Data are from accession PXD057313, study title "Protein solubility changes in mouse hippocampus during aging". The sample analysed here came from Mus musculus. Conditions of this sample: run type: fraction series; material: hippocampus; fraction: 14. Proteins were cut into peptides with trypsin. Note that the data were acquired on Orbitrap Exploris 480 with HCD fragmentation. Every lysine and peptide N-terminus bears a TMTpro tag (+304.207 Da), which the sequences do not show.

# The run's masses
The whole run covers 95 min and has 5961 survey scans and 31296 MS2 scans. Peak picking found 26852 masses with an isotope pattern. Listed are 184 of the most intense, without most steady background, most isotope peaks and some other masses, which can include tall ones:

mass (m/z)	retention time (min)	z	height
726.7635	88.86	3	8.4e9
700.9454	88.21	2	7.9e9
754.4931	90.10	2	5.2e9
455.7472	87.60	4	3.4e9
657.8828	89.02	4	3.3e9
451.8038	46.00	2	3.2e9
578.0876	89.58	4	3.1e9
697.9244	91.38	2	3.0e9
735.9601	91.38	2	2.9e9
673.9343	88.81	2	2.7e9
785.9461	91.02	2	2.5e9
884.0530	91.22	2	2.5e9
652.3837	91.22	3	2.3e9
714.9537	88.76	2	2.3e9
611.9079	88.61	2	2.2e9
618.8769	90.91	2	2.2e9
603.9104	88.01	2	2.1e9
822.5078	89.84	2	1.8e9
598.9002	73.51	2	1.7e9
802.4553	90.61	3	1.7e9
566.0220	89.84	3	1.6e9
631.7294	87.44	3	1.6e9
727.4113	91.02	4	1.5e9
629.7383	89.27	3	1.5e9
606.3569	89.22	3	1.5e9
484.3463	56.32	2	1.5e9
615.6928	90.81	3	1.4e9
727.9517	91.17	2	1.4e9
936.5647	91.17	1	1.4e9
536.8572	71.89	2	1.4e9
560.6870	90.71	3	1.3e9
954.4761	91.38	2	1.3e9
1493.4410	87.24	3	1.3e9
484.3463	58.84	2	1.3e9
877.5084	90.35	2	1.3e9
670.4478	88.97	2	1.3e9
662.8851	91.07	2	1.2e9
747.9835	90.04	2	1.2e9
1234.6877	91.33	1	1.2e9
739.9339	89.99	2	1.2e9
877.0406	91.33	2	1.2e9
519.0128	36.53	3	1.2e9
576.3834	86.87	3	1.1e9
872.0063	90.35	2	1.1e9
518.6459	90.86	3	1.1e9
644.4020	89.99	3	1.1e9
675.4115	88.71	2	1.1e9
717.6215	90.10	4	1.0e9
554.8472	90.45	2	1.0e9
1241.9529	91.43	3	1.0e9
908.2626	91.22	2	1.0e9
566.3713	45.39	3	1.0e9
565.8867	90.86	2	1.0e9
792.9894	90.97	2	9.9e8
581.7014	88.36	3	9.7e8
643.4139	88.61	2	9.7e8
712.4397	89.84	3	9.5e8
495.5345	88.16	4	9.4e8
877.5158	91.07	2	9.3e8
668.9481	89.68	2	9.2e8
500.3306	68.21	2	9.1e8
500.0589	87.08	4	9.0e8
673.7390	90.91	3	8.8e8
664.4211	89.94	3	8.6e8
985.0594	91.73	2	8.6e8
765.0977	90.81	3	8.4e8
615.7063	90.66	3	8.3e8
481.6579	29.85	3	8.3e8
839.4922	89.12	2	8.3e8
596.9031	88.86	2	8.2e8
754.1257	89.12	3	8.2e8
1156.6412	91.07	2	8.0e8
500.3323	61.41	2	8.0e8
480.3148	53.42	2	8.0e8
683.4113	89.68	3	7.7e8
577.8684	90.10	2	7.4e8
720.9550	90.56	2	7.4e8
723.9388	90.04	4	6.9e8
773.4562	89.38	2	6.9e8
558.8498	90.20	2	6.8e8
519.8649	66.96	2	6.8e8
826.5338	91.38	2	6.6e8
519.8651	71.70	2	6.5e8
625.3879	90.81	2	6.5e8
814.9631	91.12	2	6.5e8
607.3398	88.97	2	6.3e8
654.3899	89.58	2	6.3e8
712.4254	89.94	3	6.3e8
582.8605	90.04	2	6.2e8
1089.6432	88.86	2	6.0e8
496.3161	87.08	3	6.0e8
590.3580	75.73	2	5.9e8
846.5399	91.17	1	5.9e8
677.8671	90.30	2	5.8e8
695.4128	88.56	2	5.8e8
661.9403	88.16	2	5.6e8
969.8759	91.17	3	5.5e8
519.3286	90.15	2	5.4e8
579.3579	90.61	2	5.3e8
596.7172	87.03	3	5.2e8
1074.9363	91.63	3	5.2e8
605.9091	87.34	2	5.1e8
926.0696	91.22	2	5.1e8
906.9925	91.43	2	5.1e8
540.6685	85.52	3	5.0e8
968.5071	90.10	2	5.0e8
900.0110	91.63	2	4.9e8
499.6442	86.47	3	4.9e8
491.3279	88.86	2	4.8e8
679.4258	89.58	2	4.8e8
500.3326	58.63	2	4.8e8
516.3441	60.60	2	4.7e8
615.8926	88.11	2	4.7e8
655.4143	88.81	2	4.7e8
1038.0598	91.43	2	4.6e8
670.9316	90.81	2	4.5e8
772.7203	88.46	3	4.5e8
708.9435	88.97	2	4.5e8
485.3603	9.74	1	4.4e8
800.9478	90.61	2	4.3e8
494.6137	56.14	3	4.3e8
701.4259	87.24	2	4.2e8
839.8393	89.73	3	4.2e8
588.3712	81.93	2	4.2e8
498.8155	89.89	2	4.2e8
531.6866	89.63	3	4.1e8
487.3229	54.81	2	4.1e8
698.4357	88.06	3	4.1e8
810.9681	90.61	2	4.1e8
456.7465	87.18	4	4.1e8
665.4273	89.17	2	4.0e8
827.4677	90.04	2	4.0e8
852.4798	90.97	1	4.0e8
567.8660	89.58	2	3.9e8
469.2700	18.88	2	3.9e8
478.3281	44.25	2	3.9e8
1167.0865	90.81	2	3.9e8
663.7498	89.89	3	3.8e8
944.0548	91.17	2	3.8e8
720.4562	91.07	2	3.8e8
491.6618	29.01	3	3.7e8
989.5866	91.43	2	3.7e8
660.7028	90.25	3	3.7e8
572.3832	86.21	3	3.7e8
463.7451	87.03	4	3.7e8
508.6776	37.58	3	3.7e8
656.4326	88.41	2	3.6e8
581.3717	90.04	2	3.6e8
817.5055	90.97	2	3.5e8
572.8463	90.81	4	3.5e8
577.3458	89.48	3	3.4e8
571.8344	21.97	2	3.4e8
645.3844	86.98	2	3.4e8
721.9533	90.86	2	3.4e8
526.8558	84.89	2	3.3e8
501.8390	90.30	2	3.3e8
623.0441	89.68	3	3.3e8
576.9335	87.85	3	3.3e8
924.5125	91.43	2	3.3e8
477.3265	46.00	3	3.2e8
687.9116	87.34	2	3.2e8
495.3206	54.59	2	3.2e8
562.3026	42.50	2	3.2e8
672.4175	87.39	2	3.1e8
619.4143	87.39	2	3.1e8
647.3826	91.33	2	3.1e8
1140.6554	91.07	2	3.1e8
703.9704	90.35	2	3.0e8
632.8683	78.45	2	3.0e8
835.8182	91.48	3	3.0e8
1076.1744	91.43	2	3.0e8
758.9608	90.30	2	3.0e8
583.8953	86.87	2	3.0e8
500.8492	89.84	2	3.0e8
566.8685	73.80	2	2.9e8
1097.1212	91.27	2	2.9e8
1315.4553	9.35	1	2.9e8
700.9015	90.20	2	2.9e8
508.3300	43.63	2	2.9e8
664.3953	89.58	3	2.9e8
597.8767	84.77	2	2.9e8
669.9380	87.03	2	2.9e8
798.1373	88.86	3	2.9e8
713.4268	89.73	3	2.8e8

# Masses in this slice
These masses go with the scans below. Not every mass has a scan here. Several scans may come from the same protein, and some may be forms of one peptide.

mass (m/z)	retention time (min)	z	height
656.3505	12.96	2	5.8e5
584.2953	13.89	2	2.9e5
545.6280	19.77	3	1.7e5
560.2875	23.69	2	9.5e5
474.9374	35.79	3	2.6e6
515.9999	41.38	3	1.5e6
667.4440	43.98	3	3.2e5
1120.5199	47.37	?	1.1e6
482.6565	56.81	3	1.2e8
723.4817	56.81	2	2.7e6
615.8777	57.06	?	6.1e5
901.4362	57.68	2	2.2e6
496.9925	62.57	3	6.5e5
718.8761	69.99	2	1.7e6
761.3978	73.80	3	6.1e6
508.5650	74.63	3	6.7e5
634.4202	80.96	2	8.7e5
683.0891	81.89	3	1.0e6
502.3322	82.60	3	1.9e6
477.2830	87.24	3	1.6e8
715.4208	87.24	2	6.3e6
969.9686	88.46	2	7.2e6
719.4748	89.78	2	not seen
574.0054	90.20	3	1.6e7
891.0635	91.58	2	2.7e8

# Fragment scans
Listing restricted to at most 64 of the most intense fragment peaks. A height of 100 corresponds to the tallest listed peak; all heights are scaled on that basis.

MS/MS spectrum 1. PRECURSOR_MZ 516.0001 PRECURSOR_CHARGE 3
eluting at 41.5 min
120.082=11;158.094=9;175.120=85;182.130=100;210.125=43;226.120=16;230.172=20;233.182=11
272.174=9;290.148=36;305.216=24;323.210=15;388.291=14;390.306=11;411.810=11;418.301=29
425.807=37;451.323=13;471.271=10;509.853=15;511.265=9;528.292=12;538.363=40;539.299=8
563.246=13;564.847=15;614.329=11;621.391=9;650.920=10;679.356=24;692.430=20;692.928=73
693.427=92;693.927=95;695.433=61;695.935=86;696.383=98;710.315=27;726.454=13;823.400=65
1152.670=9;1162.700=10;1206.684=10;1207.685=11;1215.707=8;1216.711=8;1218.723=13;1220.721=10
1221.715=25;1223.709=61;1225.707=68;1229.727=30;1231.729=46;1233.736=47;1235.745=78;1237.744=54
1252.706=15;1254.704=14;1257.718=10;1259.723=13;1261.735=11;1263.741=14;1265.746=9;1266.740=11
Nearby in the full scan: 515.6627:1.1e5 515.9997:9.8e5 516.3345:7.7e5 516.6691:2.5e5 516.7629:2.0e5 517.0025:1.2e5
Leading candidate: LKPAGPQAR
Confidence: 99%
Runners-up: none found
Source protein: Apoptosis-stimulating of p53 protein 2 (Tp53bp2, Q8CG79)
Peak labels:
m/z 696.38: y7
m/z 175.12: y1
m/z 538.36: b5++
m/z 425.81: b2++
m/z 418.30: b1
m/z 305.22: intact tag
m/z 679.36: y7-NH3
m/z 226.12: int. PAG
m/z 564.85: y8++
m/z 509.85: b4++
m/z 528.29: y5
m/z 390.31: a1
m/z 471.27: y4
m/z 650.92: b7++
m/z 511.27: y5-NH3
m/z 158.09: y1-NH3

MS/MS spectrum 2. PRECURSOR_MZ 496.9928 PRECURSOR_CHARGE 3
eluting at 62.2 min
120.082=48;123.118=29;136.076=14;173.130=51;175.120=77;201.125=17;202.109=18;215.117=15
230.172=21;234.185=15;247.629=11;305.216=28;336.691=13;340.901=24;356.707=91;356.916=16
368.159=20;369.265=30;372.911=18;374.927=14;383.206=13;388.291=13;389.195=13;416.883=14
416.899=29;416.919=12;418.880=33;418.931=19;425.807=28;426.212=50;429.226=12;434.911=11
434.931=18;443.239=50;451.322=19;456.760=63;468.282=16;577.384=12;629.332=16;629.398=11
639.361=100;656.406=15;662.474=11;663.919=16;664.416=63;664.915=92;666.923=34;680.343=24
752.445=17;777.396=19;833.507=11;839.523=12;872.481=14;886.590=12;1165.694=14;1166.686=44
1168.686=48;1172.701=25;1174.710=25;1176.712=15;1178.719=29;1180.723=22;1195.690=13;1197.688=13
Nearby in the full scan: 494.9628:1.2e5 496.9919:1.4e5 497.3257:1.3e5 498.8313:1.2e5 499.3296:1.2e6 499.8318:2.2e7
Leading candidate: KIPVPGNR
Confidence: 90%
Runners-up: none found
Source protein: RNA-binding protein PNO1 (Pno1, Q9CPS7)
Peak labels:
m/z 639.36: y6
m/z 175.12: y1
m/z 443.24: y4
m/z 426.21: y4-NH3
m/z 369.27: b1++
m/z 305.22: intact tag
m/z 425.81: b2++
m/z 752.45: y7

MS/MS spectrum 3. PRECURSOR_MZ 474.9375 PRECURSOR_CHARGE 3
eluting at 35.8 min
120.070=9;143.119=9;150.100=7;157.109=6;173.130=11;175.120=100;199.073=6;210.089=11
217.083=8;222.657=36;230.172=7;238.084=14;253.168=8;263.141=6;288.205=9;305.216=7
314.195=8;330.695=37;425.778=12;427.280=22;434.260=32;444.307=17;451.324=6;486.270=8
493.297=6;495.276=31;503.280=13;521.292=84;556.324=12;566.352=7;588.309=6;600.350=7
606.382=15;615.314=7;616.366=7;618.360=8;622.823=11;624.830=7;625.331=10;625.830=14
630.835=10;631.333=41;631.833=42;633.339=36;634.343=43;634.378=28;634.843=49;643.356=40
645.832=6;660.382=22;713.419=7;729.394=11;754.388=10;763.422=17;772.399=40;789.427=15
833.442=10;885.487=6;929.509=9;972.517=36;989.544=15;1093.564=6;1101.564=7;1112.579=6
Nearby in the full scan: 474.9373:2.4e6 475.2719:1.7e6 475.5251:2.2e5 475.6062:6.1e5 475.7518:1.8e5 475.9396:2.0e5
Leading candidate: ESIESEIRR
Confidence: 99%
Runners-up: none found
Source protein: Transitional endoplasmic reticulum ATPase (Vcp, Q01853)
Peak labels:
m/z 175.12: y1
m/z 521.29: b2
m/z 772.40: y6-NH3
m/z 643.36: y5-NH3
m/z 330.70: y5++
m/z 222.66: y3++
m/z 972.52: y8-NH3
m/z 434.26: b1
m/z 495.28: y8++
m/z 634.38: b3
m/z 660.38: y5
m/z 427.28: y3-NH3
m/z 763.42: b4
m/z 444.31: y3
m/z 606.38: a3
m/z 789.43: y6
m/z 989.54: y8
m/z 503.28: b2-H2O
m/z 556.32: y4-NH3
m/z 314.20: y2-NH3
m/z 217.08: int. ES
m/z 486.27: y8-H2O++
m/z 305.22: intact tag
m/z 616.37: b3-H2O
m/z 199.07: int. ES-H2O
m/z 493.30: a2
m/z 885.49: y7-NH3
m/z 157.11: y1-H2O

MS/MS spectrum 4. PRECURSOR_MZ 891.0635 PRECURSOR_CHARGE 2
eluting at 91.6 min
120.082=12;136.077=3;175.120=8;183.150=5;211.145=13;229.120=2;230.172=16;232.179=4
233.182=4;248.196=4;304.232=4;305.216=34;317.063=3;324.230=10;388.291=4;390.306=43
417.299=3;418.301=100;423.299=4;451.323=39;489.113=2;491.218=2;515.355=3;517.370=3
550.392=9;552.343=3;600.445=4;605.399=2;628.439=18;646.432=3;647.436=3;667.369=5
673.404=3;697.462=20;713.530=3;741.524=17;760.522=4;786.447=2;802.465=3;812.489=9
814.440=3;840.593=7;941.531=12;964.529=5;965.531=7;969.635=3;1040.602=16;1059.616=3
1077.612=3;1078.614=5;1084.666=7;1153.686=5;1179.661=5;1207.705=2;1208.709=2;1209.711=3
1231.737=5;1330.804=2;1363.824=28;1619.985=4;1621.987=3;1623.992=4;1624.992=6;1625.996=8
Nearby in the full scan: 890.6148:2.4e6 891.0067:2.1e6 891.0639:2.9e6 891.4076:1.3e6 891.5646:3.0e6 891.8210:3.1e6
Leading candidate: LPLIVEDFVK
Confidence: 99%
Runners-up: none found
Source protein: Glutamine amidotransferase-like class 1 domain-containing protein 1 (Gatd1, Q8BFQ8)
Peak labels:
m/z 418.30: b1
m/z 390.31: a1
m/z 451.32: y1
m/z 305.22: intact tag
m/z 1363.82: y9
m/z 697.46: y3
m/z 628.44: b3
m/z 741.52: b4
m/z 1040.60: y6
m/z 211.15: int. PL
m/z 941.53: y5
m/z 120.08: immonium F
m/z 324.23: int. PLI
m/z 550.39: y2
m/z 812.49: y4
m/z 840.59: b5
m/z 1084.67: b7
m/z 667.37: int. PLIVED
m/z 183.15: int. PL-CO
m/z 1153.69: y7
m/z 1231.74: b8
m/z 423.30: int. PLIV
m/z 600.45: a3
m/z 969.64: b6
m/z 673.40: y9-H2O++
m/z 515.36: b2
m/z 713.53: a4
m/z 552.34: int. PLIVE
m/z 491.22: int. VEDF
m/z 1330.80: b9
m/z 229.12: int. VE

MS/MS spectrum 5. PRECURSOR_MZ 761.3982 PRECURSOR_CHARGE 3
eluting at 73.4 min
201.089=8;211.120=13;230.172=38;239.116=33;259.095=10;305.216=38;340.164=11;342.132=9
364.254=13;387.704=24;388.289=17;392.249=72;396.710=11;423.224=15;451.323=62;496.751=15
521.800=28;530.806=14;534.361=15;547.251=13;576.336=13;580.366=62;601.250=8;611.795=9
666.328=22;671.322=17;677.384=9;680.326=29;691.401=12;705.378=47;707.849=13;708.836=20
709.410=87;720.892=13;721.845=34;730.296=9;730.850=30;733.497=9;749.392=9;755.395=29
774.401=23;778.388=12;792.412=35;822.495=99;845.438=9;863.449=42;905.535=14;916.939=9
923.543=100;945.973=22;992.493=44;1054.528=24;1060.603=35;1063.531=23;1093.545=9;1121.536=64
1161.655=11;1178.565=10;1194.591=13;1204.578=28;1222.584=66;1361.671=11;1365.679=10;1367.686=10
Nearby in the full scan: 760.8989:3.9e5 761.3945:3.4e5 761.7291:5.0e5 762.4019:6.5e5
Leading candidate: SPSESAEETHTLEEK
Confidence: 99%
Runners-up: none found
Source protein: Ran-binding protein 3 (Ranbp3, Q9CT10)
Peak labels:
m/z 923.54: y5
m/z 822.50: y4
m/z 709.41: y3
m/z 392.25: b1
m/z 1222.58: b9
m/z 1121.54: b8
m/z 451.32: y1
m/z 580.37: y2
m/z 705.38: b4
m/z 992.49: b7
m/z 863.45: b6
m/z 305.22: intact tag
m/z 792.41: b5
m/z 1060.60: y6
m/z 721.85: b11-H2O++
m/z 239.12: int. TH
m/z 730.85: b11++
m/z 755.40: precursor-H2O+++
m/z 680.33: b10++
m/z 1204.58: b9-H2O
m/z 521.80: y6-H2O++
m/z 774.40: b5-H2O
m/z 945.97: y14++
m/z 671.32: b10-H2O++
m/z 530.81: y6++
m/z 905.54: y5-H2O
m/z 364.25: a1
m/z 211.12: int. TH-CO
m/z 1194.59: a9
m/z 576.34: b3
m/z 691.40: y3-H2O
m/z 778.39: b12-H2O++
m/z 1161.66: y7
m/z 340.16: int. THT
m/z 259.10: int. EE
m/z 1093.55: a8
m/z 845.44: b6-H2O
m/z 677.38: a4
m/z 201.09: int. AE
m/z 601.25: int. PSESAE

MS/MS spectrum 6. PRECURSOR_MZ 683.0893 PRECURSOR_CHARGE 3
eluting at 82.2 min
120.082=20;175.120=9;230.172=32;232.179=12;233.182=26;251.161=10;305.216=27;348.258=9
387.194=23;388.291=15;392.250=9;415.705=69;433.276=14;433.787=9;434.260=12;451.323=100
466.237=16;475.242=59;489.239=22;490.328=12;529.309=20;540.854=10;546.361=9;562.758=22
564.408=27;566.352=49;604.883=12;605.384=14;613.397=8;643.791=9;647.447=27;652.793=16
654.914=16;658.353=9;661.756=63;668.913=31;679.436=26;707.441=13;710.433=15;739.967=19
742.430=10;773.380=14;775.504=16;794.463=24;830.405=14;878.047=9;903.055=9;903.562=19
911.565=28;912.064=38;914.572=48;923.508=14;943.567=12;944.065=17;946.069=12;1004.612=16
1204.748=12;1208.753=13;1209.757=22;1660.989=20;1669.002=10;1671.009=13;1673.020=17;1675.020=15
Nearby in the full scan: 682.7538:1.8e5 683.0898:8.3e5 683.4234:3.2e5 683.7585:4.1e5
Leading candidate: EKLTQQM(ox)IK
Confidence: 99%
Runners-up: none found
Source protein: Rho-associated protein kinase 2 (Rock2, P70336)
Peak labels:
m/z 451.32: y1
m/z 661.76: precursor-CH4SO+++
m/z 668.91: b6++
m/z 647.45: y3-CH4SO
m/z 564.41: y2
m/z 305.22: intact tag
m/z 903.56: y5-CH4SO
m/z 775.50: y4-CH4SO
m/z 1004.61: y6-CH4SO
m/z 605.38: b5++ isotope
m/z 1208.75: b5
m/z 604.88: b5++
m/z 434.26: b1
m/z 490.33: b3++
m/z 540.85: b4++
m/z 742.43: b7++
m/z 433.79: b2++

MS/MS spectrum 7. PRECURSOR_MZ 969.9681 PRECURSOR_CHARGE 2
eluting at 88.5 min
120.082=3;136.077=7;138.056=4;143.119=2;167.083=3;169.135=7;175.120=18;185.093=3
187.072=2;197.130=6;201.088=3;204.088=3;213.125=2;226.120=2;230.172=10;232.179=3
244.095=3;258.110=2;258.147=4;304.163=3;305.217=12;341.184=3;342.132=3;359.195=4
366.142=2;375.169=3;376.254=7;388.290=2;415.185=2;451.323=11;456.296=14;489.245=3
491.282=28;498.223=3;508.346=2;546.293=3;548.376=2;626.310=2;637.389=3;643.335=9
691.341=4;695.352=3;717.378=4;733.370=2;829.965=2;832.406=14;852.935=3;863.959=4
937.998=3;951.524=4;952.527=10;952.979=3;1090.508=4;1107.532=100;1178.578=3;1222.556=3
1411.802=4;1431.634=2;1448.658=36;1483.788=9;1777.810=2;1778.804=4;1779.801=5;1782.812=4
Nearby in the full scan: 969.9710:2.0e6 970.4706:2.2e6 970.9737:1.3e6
Leading candidate: ADPEDPNYLMANER
Confidence: 99%
Runners-up: none found
Source protein: a variant or close relative of Protein RUFY3 (Rufy3, Q9D394)
Peak labels:
m/z 1107.53: y9
m/z 1448.66: y12
m/z 491.28: b2
m/z 175.12: y1
m/z 832.41: b5
m/z 305.22: intact tag
m/z 376.25: b1
m/z 136.08: immonium Y
m/z 1090.51: y9-NH3
m/z 717.38: b4
m/z 1222.56: y10
m/z 375.17: int. PNY
m/z 304.16: y2
m/z 244.10: int. NE
m/z 489.25: y4
m/z 342.13: int. DPE
m/z 1431.63: y12-NH3
m/z 733.37: y6

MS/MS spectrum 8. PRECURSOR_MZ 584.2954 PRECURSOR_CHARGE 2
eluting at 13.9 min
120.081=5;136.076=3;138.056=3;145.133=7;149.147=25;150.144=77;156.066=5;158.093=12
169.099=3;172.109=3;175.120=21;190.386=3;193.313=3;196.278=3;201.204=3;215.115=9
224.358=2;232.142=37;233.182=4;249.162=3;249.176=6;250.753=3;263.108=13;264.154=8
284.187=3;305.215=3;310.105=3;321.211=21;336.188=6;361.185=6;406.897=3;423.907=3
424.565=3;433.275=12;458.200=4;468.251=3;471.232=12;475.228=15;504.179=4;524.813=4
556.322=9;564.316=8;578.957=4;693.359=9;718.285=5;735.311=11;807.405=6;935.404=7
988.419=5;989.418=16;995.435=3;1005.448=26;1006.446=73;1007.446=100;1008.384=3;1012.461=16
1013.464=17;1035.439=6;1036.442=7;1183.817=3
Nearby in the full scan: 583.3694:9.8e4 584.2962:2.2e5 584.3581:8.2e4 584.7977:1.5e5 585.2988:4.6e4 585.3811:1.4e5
Leading candidate: QMENEGR
Confidence: 99%
Runners-up: none found
Source protein: A-kinase anchor protein SPHKAP (Sphkap, Q6NSW3)
Peak labels:
m/z 232.14: y2
m/z 175.12: y1
m/z 475.23: y4
m/z 158.09: y1-NH3
m/z 433.28: b1
m/z 735.31: y6
m/z 215.12: y2-NH3
m/z 693.36: b3
m/z 564.32: b2
m/z 807.41: b4
m/z 361.19: y3
m/z 718.29: y6-NH3
m/z 458.20: y4-NH3
m/z 504.18: int. MENE
m/z 305.22: intact tag

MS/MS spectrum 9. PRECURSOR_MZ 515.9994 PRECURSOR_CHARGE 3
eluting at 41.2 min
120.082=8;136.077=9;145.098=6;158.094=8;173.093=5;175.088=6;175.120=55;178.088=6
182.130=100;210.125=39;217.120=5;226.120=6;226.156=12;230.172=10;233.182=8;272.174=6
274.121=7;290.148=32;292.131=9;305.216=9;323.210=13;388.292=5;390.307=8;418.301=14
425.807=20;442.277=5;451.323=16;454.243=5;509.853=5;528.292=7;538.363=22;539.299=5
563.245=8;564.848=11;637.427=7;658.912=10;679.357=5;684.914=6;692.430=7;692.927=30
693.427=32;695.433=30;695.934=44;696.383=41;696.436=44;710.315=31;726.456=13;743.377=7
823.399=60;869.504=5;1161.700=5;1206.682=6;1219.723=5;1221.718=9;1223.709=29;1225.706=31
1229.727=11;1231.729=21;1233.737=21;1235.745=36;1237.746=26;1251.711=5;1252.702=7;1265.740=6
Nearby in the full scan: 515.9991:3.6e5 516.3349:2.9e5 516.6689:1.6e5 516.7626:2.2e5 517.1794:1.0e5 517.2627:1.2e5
The same precursor as scan 1 and at about the same time. The peaks in common include scan 1's b1, b2++, b4++, b5++, y1, y5, y7 and y8++.
Leading candidate: LKPAGPQAR
Confidence: 99%
Runners-up: none found
Source protein: Apoptosis-stimulating of p53 protein 2 (Tp53bp2, Q8CG79)
Peak labels:
m/z 175.12: y1
m/z 696.38: y7
m/z 538.36: b5++
m/z 425.81: b2++
m/z 418.30: b1
m/z 564.85: y8++
m/z 305.22: intact tag
m/z 158.09: y1-NH3
m/z 390.31: a1
m/z 528.29: y5
m/z 679.36: y7-NH3
m/z 509.85: b4++
m/z 454.24: y4-NH3

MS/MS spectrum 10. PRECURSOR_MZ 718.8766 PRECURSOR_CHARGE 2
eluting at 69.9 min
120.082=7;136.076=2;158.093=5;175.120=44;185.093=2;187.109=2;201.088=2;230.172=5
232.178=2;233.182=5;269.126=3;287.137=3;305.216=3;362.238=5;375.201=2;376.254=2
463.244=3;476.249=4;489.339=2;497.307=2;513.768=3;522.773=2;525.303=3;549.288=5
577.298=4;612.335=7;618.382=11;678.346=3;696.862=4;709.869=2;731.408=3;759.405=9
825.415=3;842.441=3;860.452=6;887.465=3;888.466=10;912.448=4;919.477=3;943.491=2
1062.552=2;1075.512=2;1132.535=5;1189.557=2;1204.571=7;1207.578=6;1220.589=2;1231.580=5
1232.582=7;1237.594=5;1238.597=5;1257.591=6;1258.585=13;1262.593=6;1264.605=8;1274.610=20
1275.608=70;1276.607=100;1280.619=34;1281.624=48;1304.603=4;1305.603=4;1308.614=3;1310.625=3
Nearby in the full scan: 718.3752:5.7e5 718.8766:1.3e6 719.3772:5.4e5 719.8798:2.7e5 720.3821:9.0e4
Leading candidate: GYSFTTTAER
Confidence: 99%
Runners-up: none found
Source protein: Actin, cytoplasmic 2 (Actg1, P63260) (or a close relative)
Peak labels:
m/z 175.12: y1
m/z 759.41: b4
m/z 612.34: b3
m/z 120.08: immonium F
m/z 860.45: b5
m/z 158.09: y1-NH3
m/z 362.24: b1
m/z 912.45: y8
m/z 476.25: y4
m/z 577.30: y5
m/z 287.14: y2-NH3
m/z 525.30: b2
m/z 825.42: y7
m/z 305.22: intact tag
m/z 842.44: b5-H2O
m/z 678.35: y6
m/z 731.41: a4
m/z 709.87: precursor-H2O++
m/z 497.31: a2
m/z 1075.51: y9
m/z 136.08: immonium Y
m/z 943.49: b6-H2O
m/z 1062.55: b7
m/z 375.20: y3

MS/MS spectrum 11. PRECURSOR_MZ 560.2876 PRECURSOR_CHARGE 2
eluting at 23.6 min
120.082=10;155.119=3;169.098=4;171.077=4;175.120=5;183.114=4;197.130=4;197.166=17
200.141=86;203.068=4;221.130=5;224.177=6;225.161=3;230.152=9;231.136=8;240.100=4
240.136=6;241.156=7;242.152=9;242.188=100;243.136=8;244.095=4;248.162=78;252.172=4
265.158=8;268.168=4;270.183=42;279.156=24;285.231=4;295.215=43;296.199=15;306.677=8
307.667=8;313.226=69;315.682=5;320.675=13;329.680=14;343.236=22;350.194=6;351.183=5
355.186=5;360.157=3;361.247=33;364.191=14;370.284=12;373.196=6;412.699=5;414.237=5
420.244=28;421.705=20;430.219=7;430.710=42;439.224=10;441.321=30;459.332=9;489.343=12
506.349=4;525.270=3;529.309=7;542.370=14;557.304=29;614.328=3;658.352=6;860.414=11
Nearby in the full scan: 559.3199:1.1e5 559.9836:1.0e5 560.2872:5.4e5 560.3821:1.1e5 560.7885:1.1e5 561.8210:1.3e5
Leading candidate: DHTSDQL
Confidence: 30%
Runners-up: none found
Source protein: C-terminal-binding protein 1 (Ctbp1, O88712), if the peptide is right
Peak labels:
m/z 430.71: b5++
m/z 557.30: b2
m/z 420.24: b1
m/z 421.71: b5-H2O++
m/z 364.19: b4-H2O++
m/z 860.41: b5
m/z 242.15: y2-H2O
m/z 243.14: y2-NH3
m/z 529.31: a2
m/z 373.20: b4++
m/z 658.35: b3

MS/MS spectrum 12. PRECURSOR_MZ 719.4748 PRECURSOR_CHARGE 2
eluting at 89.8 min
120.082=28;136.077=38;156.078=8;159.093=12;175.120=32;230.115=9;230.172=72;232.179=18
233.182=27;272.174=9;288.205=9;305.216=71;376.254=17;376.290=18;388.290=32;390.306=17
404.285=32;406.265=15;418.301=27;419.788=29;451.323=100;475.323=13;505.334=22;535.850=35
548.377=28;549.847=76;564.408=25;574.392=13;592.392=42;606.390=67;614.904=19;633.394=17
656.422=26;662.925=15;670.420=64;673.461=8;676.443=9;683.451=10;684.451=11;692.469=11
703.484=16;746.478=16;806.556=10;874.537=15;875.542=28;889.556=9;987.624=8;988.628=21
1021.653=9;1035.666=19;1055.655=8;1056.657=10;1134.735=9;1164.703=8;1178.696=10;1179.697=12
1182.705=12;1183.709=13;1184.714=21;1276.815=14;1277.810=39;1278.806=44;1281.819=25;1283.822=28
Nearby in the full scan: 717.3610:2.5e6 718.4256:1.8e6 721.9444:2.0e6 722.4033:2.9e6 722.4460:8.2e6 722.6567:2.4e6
Leading candidate: VTQLQLK
Confidence: 95%
Runners-up: none found
Source protein: Rho guanine nucleotide exchange factor 11 (Arhgef11, Q68FM7)
Peak labels:
m/z 451.32: y1
m/z 305.22: intact tag
m/z 404.29: b1
m/z 564.41: y2
m/z 505.33: b2
m/z 376.29: a1
m/z 633.39: b3
m/z 746.48: b4
m/z 874.54: b5
m/z 692.47: y3
m/z 987.62: b6

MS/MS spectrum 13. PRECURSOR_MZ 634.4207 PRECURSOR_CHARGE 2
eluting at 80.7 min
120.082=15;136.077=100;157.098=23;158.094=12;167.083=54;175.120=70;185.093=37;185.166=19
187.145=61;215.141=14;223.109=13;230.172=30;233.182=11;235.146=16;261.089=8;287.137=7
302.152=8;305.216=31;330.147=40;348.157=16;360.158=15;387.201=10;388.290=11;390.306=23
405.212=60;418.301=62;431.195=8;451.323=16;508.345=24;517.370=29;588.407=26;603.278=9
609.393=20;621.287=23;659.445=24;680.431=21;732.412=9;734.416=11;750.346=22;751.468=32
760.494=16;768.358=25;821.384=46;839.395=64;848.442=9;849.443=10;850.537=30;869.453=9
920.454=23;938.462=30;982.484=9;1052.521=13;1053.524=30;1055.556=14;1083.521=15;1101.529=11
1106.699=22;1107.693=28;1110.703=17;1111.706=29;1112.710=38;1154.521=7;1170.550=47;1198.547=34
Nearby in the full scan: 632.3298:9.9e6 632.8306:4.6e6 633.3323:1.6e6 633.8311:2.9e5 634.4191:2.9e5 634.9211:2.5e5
Leading candidate: LVAATGK
Confidence: 99%
Runners-up: none found
Source protein: Peroxisomal 2,4-dienoyl-CoA reductase [(3E)-enoyl-CoA-producing] (Decr2, Q9WV68)
Peak labels:
m/z 418.30: b1
m/z 751.47: y5
m/z 305.22: intact tag
m/z 850.54: y6
m/z 517.37: b2
m/z 588.41: b3
m/z 659.45: b4
m/z 508.35: y2
m/z 390.31: a1
m/z 680.43: y4
m/z 609.39: y3
m/z 760.49: b5
m/z 451.32: y1

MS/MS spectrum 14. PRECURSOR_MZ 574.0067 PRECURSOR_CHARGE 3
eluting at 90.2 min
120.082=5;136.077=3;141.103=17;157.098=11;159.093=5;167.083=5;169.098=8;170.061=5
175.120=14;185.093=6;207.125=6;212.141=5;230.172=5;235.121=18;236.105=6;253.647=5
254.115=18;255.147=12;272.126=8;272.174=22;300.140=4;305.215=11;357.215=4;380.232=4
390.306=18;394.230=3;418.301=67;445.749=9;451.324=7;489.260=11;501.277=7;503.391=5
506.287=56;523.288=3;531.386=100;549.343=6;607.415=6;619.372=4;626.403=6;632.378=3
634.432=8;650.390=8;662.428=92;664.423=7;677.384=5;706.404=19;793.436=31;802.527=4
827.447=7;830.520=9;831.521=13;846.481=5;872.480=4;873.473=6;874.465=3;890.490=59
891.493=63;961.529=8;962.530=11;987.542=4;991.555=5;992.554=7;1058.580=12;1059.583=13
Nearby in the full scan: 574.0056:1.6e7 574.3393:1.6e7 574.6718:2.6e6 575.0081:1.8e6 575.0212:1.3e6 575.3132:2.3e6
Leading candidate: LIMPAPSSLPHPR
Confidence: 99%
Runners-up: none found
Source protein: Sorbin and SH3 domain containing 1 (Sorbs1, A0A5F8MPJ2)
Peak labels:
m/z 531.39: b2
m/z 662.43: b3
m/z 418.30: b1
m/z 891.49: y8 isotope
m/z 890.49: y8
m/z 506.29: y4
m/z 793.44: y7
m/z 272.17: y2
m/z 706.40: y6
m/z 235.12: int. PH
m/z 254.12: int. PSS-H2O
m/z 390.31: a1
m/z 141.10: int. PA-CO
m/z 175.12: y1
m/z 1059.58: y10 isotope
m/z 1058.58: y10
m/z 255.15: y2-NH3
m/z 157.10: int. PS-CO
m/z 305.22: intact tag
m/z 489.26: y4-NH3
m/z 830.52: b5
m/z 445.75: y8++
m/z 272.13: int. PSS
m/z 961.53: y9
m/z 169.10: int. PA
m/z 634.43: a3
m/z 207.13: int. PH-CO
m/z 185.09: int. PS
m/z 503.39: a2
m/z 253.65: y4++
m/z 167.08: int. PS-H2O
m/z 619.37: y5
m/z 300.14: int. MPA
m/z 872.48: y8-H2O
m/z 802.53: a5

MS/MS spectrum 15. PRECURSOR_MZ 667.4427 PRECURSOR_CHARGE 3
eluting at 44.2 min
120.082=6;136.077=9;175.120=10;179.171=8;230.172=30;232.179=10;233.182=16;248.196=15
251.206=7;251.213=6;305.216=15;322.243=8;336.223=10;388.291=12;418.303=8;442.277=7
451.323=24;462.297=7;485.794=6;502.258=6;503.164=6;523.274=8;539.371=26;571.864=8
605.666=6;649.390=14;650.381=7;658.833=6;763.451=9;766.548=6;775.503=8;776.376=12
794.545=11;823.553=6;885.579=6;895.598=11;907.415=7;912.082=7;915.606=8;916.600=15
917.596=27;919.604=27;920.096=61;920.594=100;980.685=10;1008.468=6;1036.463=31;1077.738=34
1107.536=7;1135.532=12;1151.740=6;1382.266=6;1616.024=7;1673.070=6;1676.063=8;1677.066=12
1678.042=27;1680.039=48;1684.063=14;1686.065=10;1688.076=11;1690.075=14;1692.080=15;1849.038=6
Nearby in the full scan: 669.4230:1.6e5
Leading candidate: GKEPPKK
Confidence: 50%
Runners-up: none found
Source protein: Heterogeneous nuclear ribonucleoprotein D-like (Hnrnpdl, D3YTQ3), if the peptide is right
Peak labels:
m/z 1077.74: y4
m/z 539.37: y4++
m/z 451.32: y1
m/z 305.22: intact tag
m/z 794.55: b2
m/z 895.60: a3
m/z 980.69: y3
m/z 775.50: b6++
m/z 462.30: b3++
m/z 766.55: a2

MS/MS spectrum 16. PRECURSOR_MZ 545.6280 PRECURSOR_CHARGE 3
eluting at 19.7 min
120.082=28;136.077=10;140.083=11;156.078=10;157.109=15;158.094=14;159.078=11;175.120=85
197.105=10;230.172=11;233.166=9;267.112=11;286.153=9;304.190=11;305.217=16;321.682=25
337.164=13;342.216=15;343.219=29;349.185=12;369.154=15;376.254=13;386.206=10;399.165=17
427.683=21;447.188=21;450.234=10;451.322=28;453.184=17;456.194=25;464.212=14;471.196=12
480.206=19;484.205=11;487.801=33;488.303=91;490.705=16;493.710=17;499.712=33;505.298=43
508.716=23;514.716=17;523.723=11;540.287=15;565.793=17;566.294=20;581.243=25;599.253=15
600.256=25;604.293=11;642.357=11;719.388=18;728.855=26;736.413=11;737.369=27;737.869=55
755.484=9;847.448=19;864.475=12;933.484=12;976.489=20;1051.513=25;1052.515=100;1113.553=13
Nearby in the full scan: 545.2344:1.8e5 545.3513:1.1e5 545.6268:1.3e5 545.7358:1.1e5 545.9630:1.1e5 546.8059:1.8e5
Leading candidate: AEHEQEYIRR
Confidence: 99%
Runners-up: none found
Source protein: non-specific serine/threonine protein kinase (Tnik, B2RQ80)
Peak labels:
m/z 175.12: y1
m/z 505.30: b2
m/z 321.68: b3++
m/z 566.29: y8++ isotope
m/z 976.49: y7-NH3
m/z 847.45: y6-NH3
m/z 719.39: y5-NH3
m/z 565.79: y8++
m/z 305.22: intact tag
m/z 157.11: y1-H2O
m/z 158.09: y1-NH3
m/z 376.25: b1
m/z 1113.55: y8-NH3
m/z 864.48: y6
m/z 304.19: y4++
m/z 642.36: b3
m/z 736.41: y5
m/z 136.08: immonium Y
m/z 386.21: b4++
m/z 450.23: b5++

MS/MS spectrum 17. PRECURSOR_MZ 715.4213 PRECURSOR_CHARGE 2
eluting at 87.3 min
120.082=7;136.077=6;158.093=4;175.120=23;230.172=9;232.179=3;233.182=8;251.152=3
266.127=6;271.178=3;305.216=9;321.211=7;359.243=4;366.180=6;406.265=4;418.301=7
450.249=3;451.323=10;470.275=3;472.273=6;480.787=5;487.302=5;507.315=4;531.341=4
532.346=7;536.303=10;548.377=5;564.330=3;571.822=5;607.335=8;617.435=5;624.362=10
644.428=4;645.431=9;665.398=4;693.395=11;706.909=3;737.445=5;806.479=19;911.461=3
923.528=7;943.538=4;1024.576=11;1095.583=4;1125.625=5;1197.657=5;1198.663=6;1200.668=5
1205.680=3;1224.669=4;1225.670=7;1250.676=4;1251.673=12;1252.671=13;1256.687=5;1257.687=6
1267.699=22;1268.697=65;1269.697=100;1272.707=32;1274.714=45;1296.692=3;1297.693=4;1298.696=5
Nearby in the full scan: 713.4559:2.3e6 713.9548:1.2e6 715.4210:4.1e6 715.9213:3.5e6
Leading candidate: TTWLHQALR
Confidence: 99%
Runners-up: none found
Source protein: C-terminal-binding protein 1 (Ctbp1, O88712)
Peak labels:
m/z 175.12: y1
m/z 806.48: b4
m/z 693.40: b3
m/z 1024.58: y8
m/z 536.30: b6++
m/z 624.36: y5
m/z 305.22: intact tag
m/z 607.34: y5-NH3
m/z 923.53: y7
m/z 472.27: b5++
m/z 571.82: b7++
m/z 737.45: y6
m/z 487.30: y4
m/z 158.09: y1-NH3
m/z 943.54: b5
m/z 507.32: b2
m/z 406.27: b1
m/z 359.24: y3
m/z 665.40: a3
m/z 706.91: precursor-NH3++
m/z 450.25: int. LHQA
m/z 470.28: y4-NH3
m/z 271.18: y2-NH3

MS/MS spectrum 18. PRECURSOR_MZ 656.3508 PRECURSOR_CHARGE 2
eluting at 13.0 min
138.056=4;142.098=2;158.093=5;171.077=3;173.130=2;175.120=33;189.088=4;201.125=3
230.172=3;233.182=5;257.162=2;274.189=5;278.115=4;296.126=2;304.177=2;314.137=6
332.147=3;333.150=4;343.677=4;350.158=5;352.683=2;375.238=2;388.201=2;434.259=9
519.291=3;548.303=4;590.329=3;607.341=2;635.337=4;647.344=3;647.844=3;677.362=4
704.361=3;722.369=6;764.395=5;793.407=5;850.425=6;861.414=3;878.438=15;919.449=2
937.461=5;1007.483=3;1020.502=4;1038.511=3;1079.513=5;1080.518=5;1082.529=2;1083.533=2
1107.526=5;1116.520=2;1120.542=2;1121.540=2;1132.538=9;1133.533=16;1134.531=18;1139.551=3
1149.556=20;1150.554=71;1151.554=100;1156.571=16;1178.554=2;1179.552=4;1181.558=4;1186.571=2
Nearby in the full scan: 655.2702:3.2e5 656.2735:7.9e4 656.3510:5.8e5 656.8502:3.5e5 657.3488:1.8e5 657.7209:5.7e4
Leading candidate: ENSSAGSTVR
Confidence: 99%
Runners-up: none found
Source protein: A-kinase anchor protein SPHKAP (Sphkap, Q6NSW3)
Peak labels:
m/z 175.12: y1
m/z 878.44: y9
m/z 434.26: b1
m/z 850.43: b6
m/z 722.37: b4
m/z 937.46: b7
m/z 274.19: y2
m/z 158.09: y1-NH3
m/z 793.41: b5
m/z 764.40: y8
m/z 635.34: b3
m/z 1020.50: b8-H2O
m/z 677.36: y7
m/z 548.30: b2
m/z 704.36: b4-H2O
m/z 861.41: y9-NH3
m/z 590.33: y6
m/z 647.84: precursor-H2O++ isotope
m/z 1038.51: b8
m/z 647.34: precursor-H2O++
m/z 519.29: y5
m/z 257.16: y2-NH3
m/z 919.45: b7-H2O
m/z 375.24: y3
m/z 1121.54: b9-NH3 isotope
m/z 1120.54: b9-NH3
m/z 607.34: a3

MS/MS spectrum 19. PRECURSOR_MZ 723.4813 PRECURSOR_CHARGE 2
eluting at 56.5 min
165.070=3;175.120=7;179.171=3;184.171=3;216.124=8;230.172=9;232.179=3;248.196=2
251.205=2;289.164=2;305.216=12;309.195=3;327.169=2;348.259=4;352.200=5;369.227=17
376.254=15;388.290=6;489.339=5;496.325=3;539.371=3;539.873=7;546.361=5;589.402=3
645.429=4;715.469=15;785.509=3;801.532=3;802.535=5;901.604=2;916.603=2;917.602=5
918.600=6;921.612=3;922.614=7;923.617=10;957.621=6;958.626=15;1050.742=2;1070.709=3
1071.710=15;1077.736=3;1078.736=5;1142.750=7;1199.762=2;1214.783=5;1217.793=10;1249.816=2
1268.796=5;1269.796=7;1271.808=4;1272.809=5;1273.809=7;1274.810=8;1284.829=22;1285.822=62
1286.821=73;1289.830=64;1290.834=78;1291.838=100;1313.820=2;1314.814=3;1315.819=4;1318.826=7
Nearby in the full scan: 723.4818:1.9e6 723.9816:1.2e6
Leading candidate: AIGVKPPR
Confidence: 90%
Runners-up: none found
Source protein: Transitional endoplasmic reticulum ATPase (Vcp, Q01853)
Peak labels:
m/z 369.23: y3
m/z 376.25: b1
m/z 305.22: intact tag
m/z 175.12: y1
m/z 957.62: y6
m/z 489.34: b2
m/z 352.20: y3-NH3
m/z 546.36: b3
m/z 348.26: a1
m/z 645.43: b4
m/z 1077.74: b5
m/z 539.37: b5++
m/z 801.53: y4
m/z 1070.71: y7

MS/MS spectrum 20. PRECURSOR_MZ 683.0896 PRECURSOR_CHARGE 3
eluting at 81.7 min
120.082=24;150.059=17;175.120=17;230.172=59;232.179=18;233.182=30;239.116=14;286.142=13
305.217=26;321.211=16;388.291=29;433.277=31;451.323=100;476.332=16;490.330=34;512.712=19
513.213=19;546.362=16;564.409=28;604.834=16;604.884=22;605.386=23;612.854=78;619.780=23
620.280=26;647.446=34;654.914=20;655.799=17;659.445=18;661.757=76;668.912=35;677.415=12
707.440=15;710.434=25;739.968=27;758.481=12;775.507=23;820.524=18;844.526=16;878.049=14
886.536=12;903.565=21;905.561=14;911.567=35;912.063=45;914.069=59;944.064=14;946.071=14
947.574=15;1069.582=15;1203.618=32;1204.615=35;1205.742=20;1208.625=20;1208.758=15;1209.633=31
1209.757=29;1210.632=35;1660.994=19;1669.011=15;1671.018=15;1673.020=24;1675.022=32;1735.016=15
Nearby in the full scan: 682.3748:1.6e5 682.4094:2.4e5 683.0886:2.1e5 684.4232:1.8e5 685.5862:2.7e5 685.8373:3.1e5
The same precursor as scan 6. Shared peaks include scan 6's b3++, b5, b5++, b6++, y1 and y2.
Leading candidate: EKLTQQM(ox)IK
Confidence: 90%
Runners-up: none found
Source protein: Rho-associated protein kinase 2 (Rock2, P70336)
Peak labels:
m/z 451.32: y1
m/z 661.76: precursor-CH4SO+++
m/z 668.91: b6++
m/z 490.33: b3++
m/z 647.45: y3-CH4SO
m/z 564.41: y2
m/z 305.22: intact tag
m/z 605.39: b5++ isotope
m/z 775.51: y4-CH4SO
m/z 604.88: b5++
m/z 903.57: y5-CH4SO
m/z 1208.76: b5
m/z 677.42: precursor-NH3+++

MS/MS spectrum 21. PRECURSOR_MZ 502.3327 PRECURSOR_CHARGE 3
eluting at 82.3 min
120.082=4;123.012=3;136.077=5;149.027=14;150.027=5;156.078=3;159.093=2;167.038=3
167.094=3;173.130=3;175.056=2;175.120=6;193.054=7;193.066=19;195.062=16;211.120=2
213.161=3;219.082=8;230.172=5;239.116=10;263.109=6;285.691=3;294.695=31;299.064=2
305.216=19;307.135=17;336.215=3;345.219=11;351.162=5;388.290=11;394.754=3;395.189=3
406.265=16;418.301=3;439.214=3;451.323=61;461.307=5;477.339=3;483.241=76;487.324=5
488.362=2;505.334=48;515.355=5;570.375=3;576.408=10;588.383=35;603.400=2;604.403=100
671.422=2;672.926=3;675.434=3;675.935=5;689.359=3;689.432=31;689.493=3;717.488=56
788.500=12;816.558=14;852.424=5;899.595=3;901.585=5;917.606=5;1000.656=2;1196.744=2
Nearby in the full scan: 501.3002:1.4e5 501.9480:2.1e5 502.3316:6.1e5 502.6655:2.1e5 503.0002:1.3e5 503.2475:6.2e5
Leading candidate: TVVLVTHK
Confidence: 99%
Runners-up: none found
Source protein: ATP-binding cassette sub-family C member 8 (Abcc8, B2RUS7)
Peak labels:
m/z 604.40: b3
m/z 451.32: y1
m/z 717.49: b4
m/z 505.33: b2
m/z 588.38: y2
m/z 294.70: y2++
m/z 689.43: y3
m/z 305.22: intact tag
m/z 406.27: b1
m/z 816.56: b5
m/z 788.50: y4
m/z 345.22: y3++
m/z 239.12: int. TH
m/z 576.41: a3
m/z 917.61: b6
m/z 487.32: b2-H2O
m/z 901.59: y5
m/z 689.49: a4
m/z 477.34: a2
m/z 213.16: int. VL
m/z 899.60: b6-H2O
m/z 394.75: y4++
m/z 336.22: y3-H2O++
m/z 570.38: y2-H2O
m/z 1000.66: y6
m/z 211.12: int. TH-CO
m/z 671.42: y3-H2O

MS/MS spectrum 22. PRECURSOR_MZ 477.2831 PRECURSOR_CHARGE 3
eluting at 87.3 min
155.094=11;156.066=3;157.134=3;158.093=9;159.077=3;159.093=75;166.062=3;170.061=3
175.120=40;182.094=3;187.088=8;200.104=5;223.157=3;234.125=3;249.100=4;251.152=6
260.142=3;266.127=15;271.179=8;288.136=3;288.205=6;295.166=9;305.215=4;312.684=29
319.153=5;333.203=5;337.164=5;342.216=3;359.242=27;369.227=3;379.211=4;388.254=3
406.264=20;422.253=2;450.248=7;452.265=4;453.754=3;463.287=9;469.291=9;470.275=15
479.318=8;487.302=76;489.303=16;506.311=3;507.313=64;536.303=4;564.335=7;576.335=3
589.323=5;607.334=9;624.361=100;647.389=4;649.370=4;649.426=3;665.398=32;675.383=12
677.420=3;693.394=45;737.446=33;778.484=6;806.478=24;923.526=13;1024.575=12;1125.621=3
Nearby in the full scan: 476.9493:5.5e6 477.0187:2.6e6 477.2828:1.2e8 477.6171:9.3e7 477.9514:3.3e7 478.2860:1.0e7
The same neutral mass as scan 17, in a different charge state and at about the same time. Recurring here: that scan's b6++, y1, y3, y4, y5, y6, y7 and y8.
Leading candidate: TTWLHQALR
Confidence: 99%
Runners-up: none found
Source protein: C-terminal-binding protein 1 (Ctbp1, O88712)
Peak labels:
m/z 624.36: y5
m/z 487.30: y4
m/z 159.09: immonium W
m/z 507.31: b2
m/z 693.39: b3
m/z 175.12: y1
m/z 737.45: y6
m/z 665.40: a3
m/z 312.68: y5++
m/z 359.24: y3
m/z 806.48: b4
m/z 406.26: b1
m/z 489.30: b2-H2O
m/z 266.13: int. HQ
m/z 470.28: y4-NH3
m/z 923.53: y7
m/z 675.38: b3-H2O
m/z 1024.58: y8
m/z 469.29: y4-H2O
m/z 607.33: y5-NH3
m/z 158.09: y1-NH3
m/z 479.32: a2
m/z 271.18: y2-NH3
m/z 450.25: int. LHQA
m/z 288.21: y2
m/z 251.15: int. LH
m/z 778.48: a4
m/z 337.16: int. HQA
m/z 200.10: int. QA
m/z 305.22: intact tag
m/z 379.21: int. LHQ
m/z 536.30: b6++
m/z 369.23: y6++
m/z 288.14: int. TW
m/z 453.75: y7-NH3++
m/z 223.16: int. LH-CO
m/z 342.22: y3-NH3
m/z 260.14: int. TW-CO

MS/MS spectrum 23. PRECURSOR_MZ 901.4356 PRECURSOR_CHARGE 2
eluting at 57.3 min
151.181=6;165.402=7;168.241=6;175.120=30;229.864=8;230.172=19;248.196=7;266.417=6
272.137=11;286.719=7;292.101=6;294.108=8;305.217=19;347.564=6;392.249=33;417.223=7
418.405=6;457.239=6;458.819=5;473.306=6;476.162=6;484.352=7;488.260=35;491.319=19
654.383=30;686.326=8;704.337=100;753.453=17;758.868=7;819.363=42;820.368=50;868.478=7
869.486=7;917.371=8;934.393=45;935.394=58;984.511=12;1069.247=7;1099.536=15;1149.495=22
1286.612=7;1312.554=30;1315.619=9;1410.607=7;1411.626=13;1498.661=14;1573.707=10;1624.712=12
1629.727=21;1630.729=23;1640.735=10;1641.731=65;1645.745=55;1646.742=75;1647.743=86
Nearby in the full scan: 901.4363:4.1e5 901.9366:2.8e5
Leading candidate: SVYVDDDSEAAGNR
Confidence: 99%
Runners-up: none found
Source protein: Adhesion G protein-coupled receptor L1 (Adgrl1, Q80TR1)
Peak labels:
m/z 704.34: y7
m/z 934.39: y9
m/z 819.36: y8
m/z 488.26: y5
m/z 392.25: b1
m/z 175.12: y1
m/z 654.38: b3
m/z 305.22: intact tag
m/z 491.32: b2
m/z 753.45: b4
m/z 272.14: y2-NH3
m/z 686.33: y7-H2O
m/z 917.37: y9-NH3
m/z 869.49: b5 isotope
m/z 417.22: y4
m/z 868.48: b5
m/z 473.31: b2-H2O

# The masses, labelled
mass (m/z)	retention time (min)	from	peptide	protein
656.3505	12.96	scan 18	ENSSAGSTVR	Sphkap
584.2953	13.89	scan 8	QMENEGR	Sphkap
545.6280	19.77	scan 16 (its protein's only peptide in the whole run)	AEHEQEYIRR	Tnik (rests on one peptide)
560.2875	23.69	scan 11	DHTSDQL (only a guess)	Ctbp1, if the peptide is right
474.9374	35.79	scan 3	ESIESEIRR	Vcp
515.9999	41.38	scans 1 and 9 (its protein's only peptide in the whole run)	LKPAGPQAR	Tp53bp2 (rests on one peptide)
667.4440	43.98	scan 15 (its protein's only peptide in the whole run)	GKEPPKK (only a guess)	Hnrnpdl, if the peptide is right (rests on one peptide)
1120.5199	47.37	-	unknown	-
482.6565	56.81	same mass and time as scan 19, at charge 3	AIGVKPPR	Vcp
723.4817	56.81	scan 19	AIGVKPPR	Vcp
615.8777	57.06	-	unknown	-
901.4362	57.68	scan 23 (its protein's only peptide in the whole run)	SVYVDDDSEAAGNR	Adgrl1 (rests on one peptide)
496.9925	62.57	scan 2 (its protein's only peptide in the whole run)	KIPVPGNR	Pno1 (rests on one peptide)
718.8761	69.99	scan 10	GYSFTTTAER	Actg1 (or a close relative)
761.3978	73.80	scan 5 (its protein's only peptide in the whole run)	SPSESAEETHTLEEK	Ranbp3 (rests on one peptide)
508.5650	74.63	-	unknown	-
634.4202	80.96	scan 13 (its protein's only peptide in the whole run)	LVAATGK	Decr2 (rests on one peptide)
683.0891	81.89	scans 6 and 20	EKLTQQM(ox)IK	Rock2
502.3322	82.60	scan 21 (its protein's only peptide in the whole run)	TVVLVTHK	Abcc8 (rests on one peptide)
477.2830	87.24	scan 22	TTWLHQALR	Ctbp1
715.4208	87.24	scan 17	TTWLHQALR	Ctbp1
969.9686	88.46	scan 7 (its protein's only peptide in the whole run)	ADPEDPNYLMANER	a variant or close relative of Rufy3 (rests on one peptide)
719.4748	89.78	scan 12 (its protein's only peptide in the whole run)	VTQLQLK	Arhgef11 (rests on one peptide)
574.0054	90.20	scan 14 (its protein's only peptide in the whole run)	LIMPAPSSLPHPR	Sorbs1 (rests on one peptide)
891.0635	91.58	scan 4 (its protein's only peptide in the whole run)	LPLIVEDFVK	Gatd1 (rests on one peptide)

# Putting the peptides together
- Scans 3 and 19: 2 peptides of Transitional endoplasmic reticulum ATPase (Vcp, Q01853). These scans cover residues 232-239 and 701-709 of its 806 residues.
- Scans 8 and 18: 2 peptides of A-kinase anchor protein SPHKAP (Sphkap, Q6NSW3). These scans cover residues 969-978 and 1121-1127 of its 1687 residues.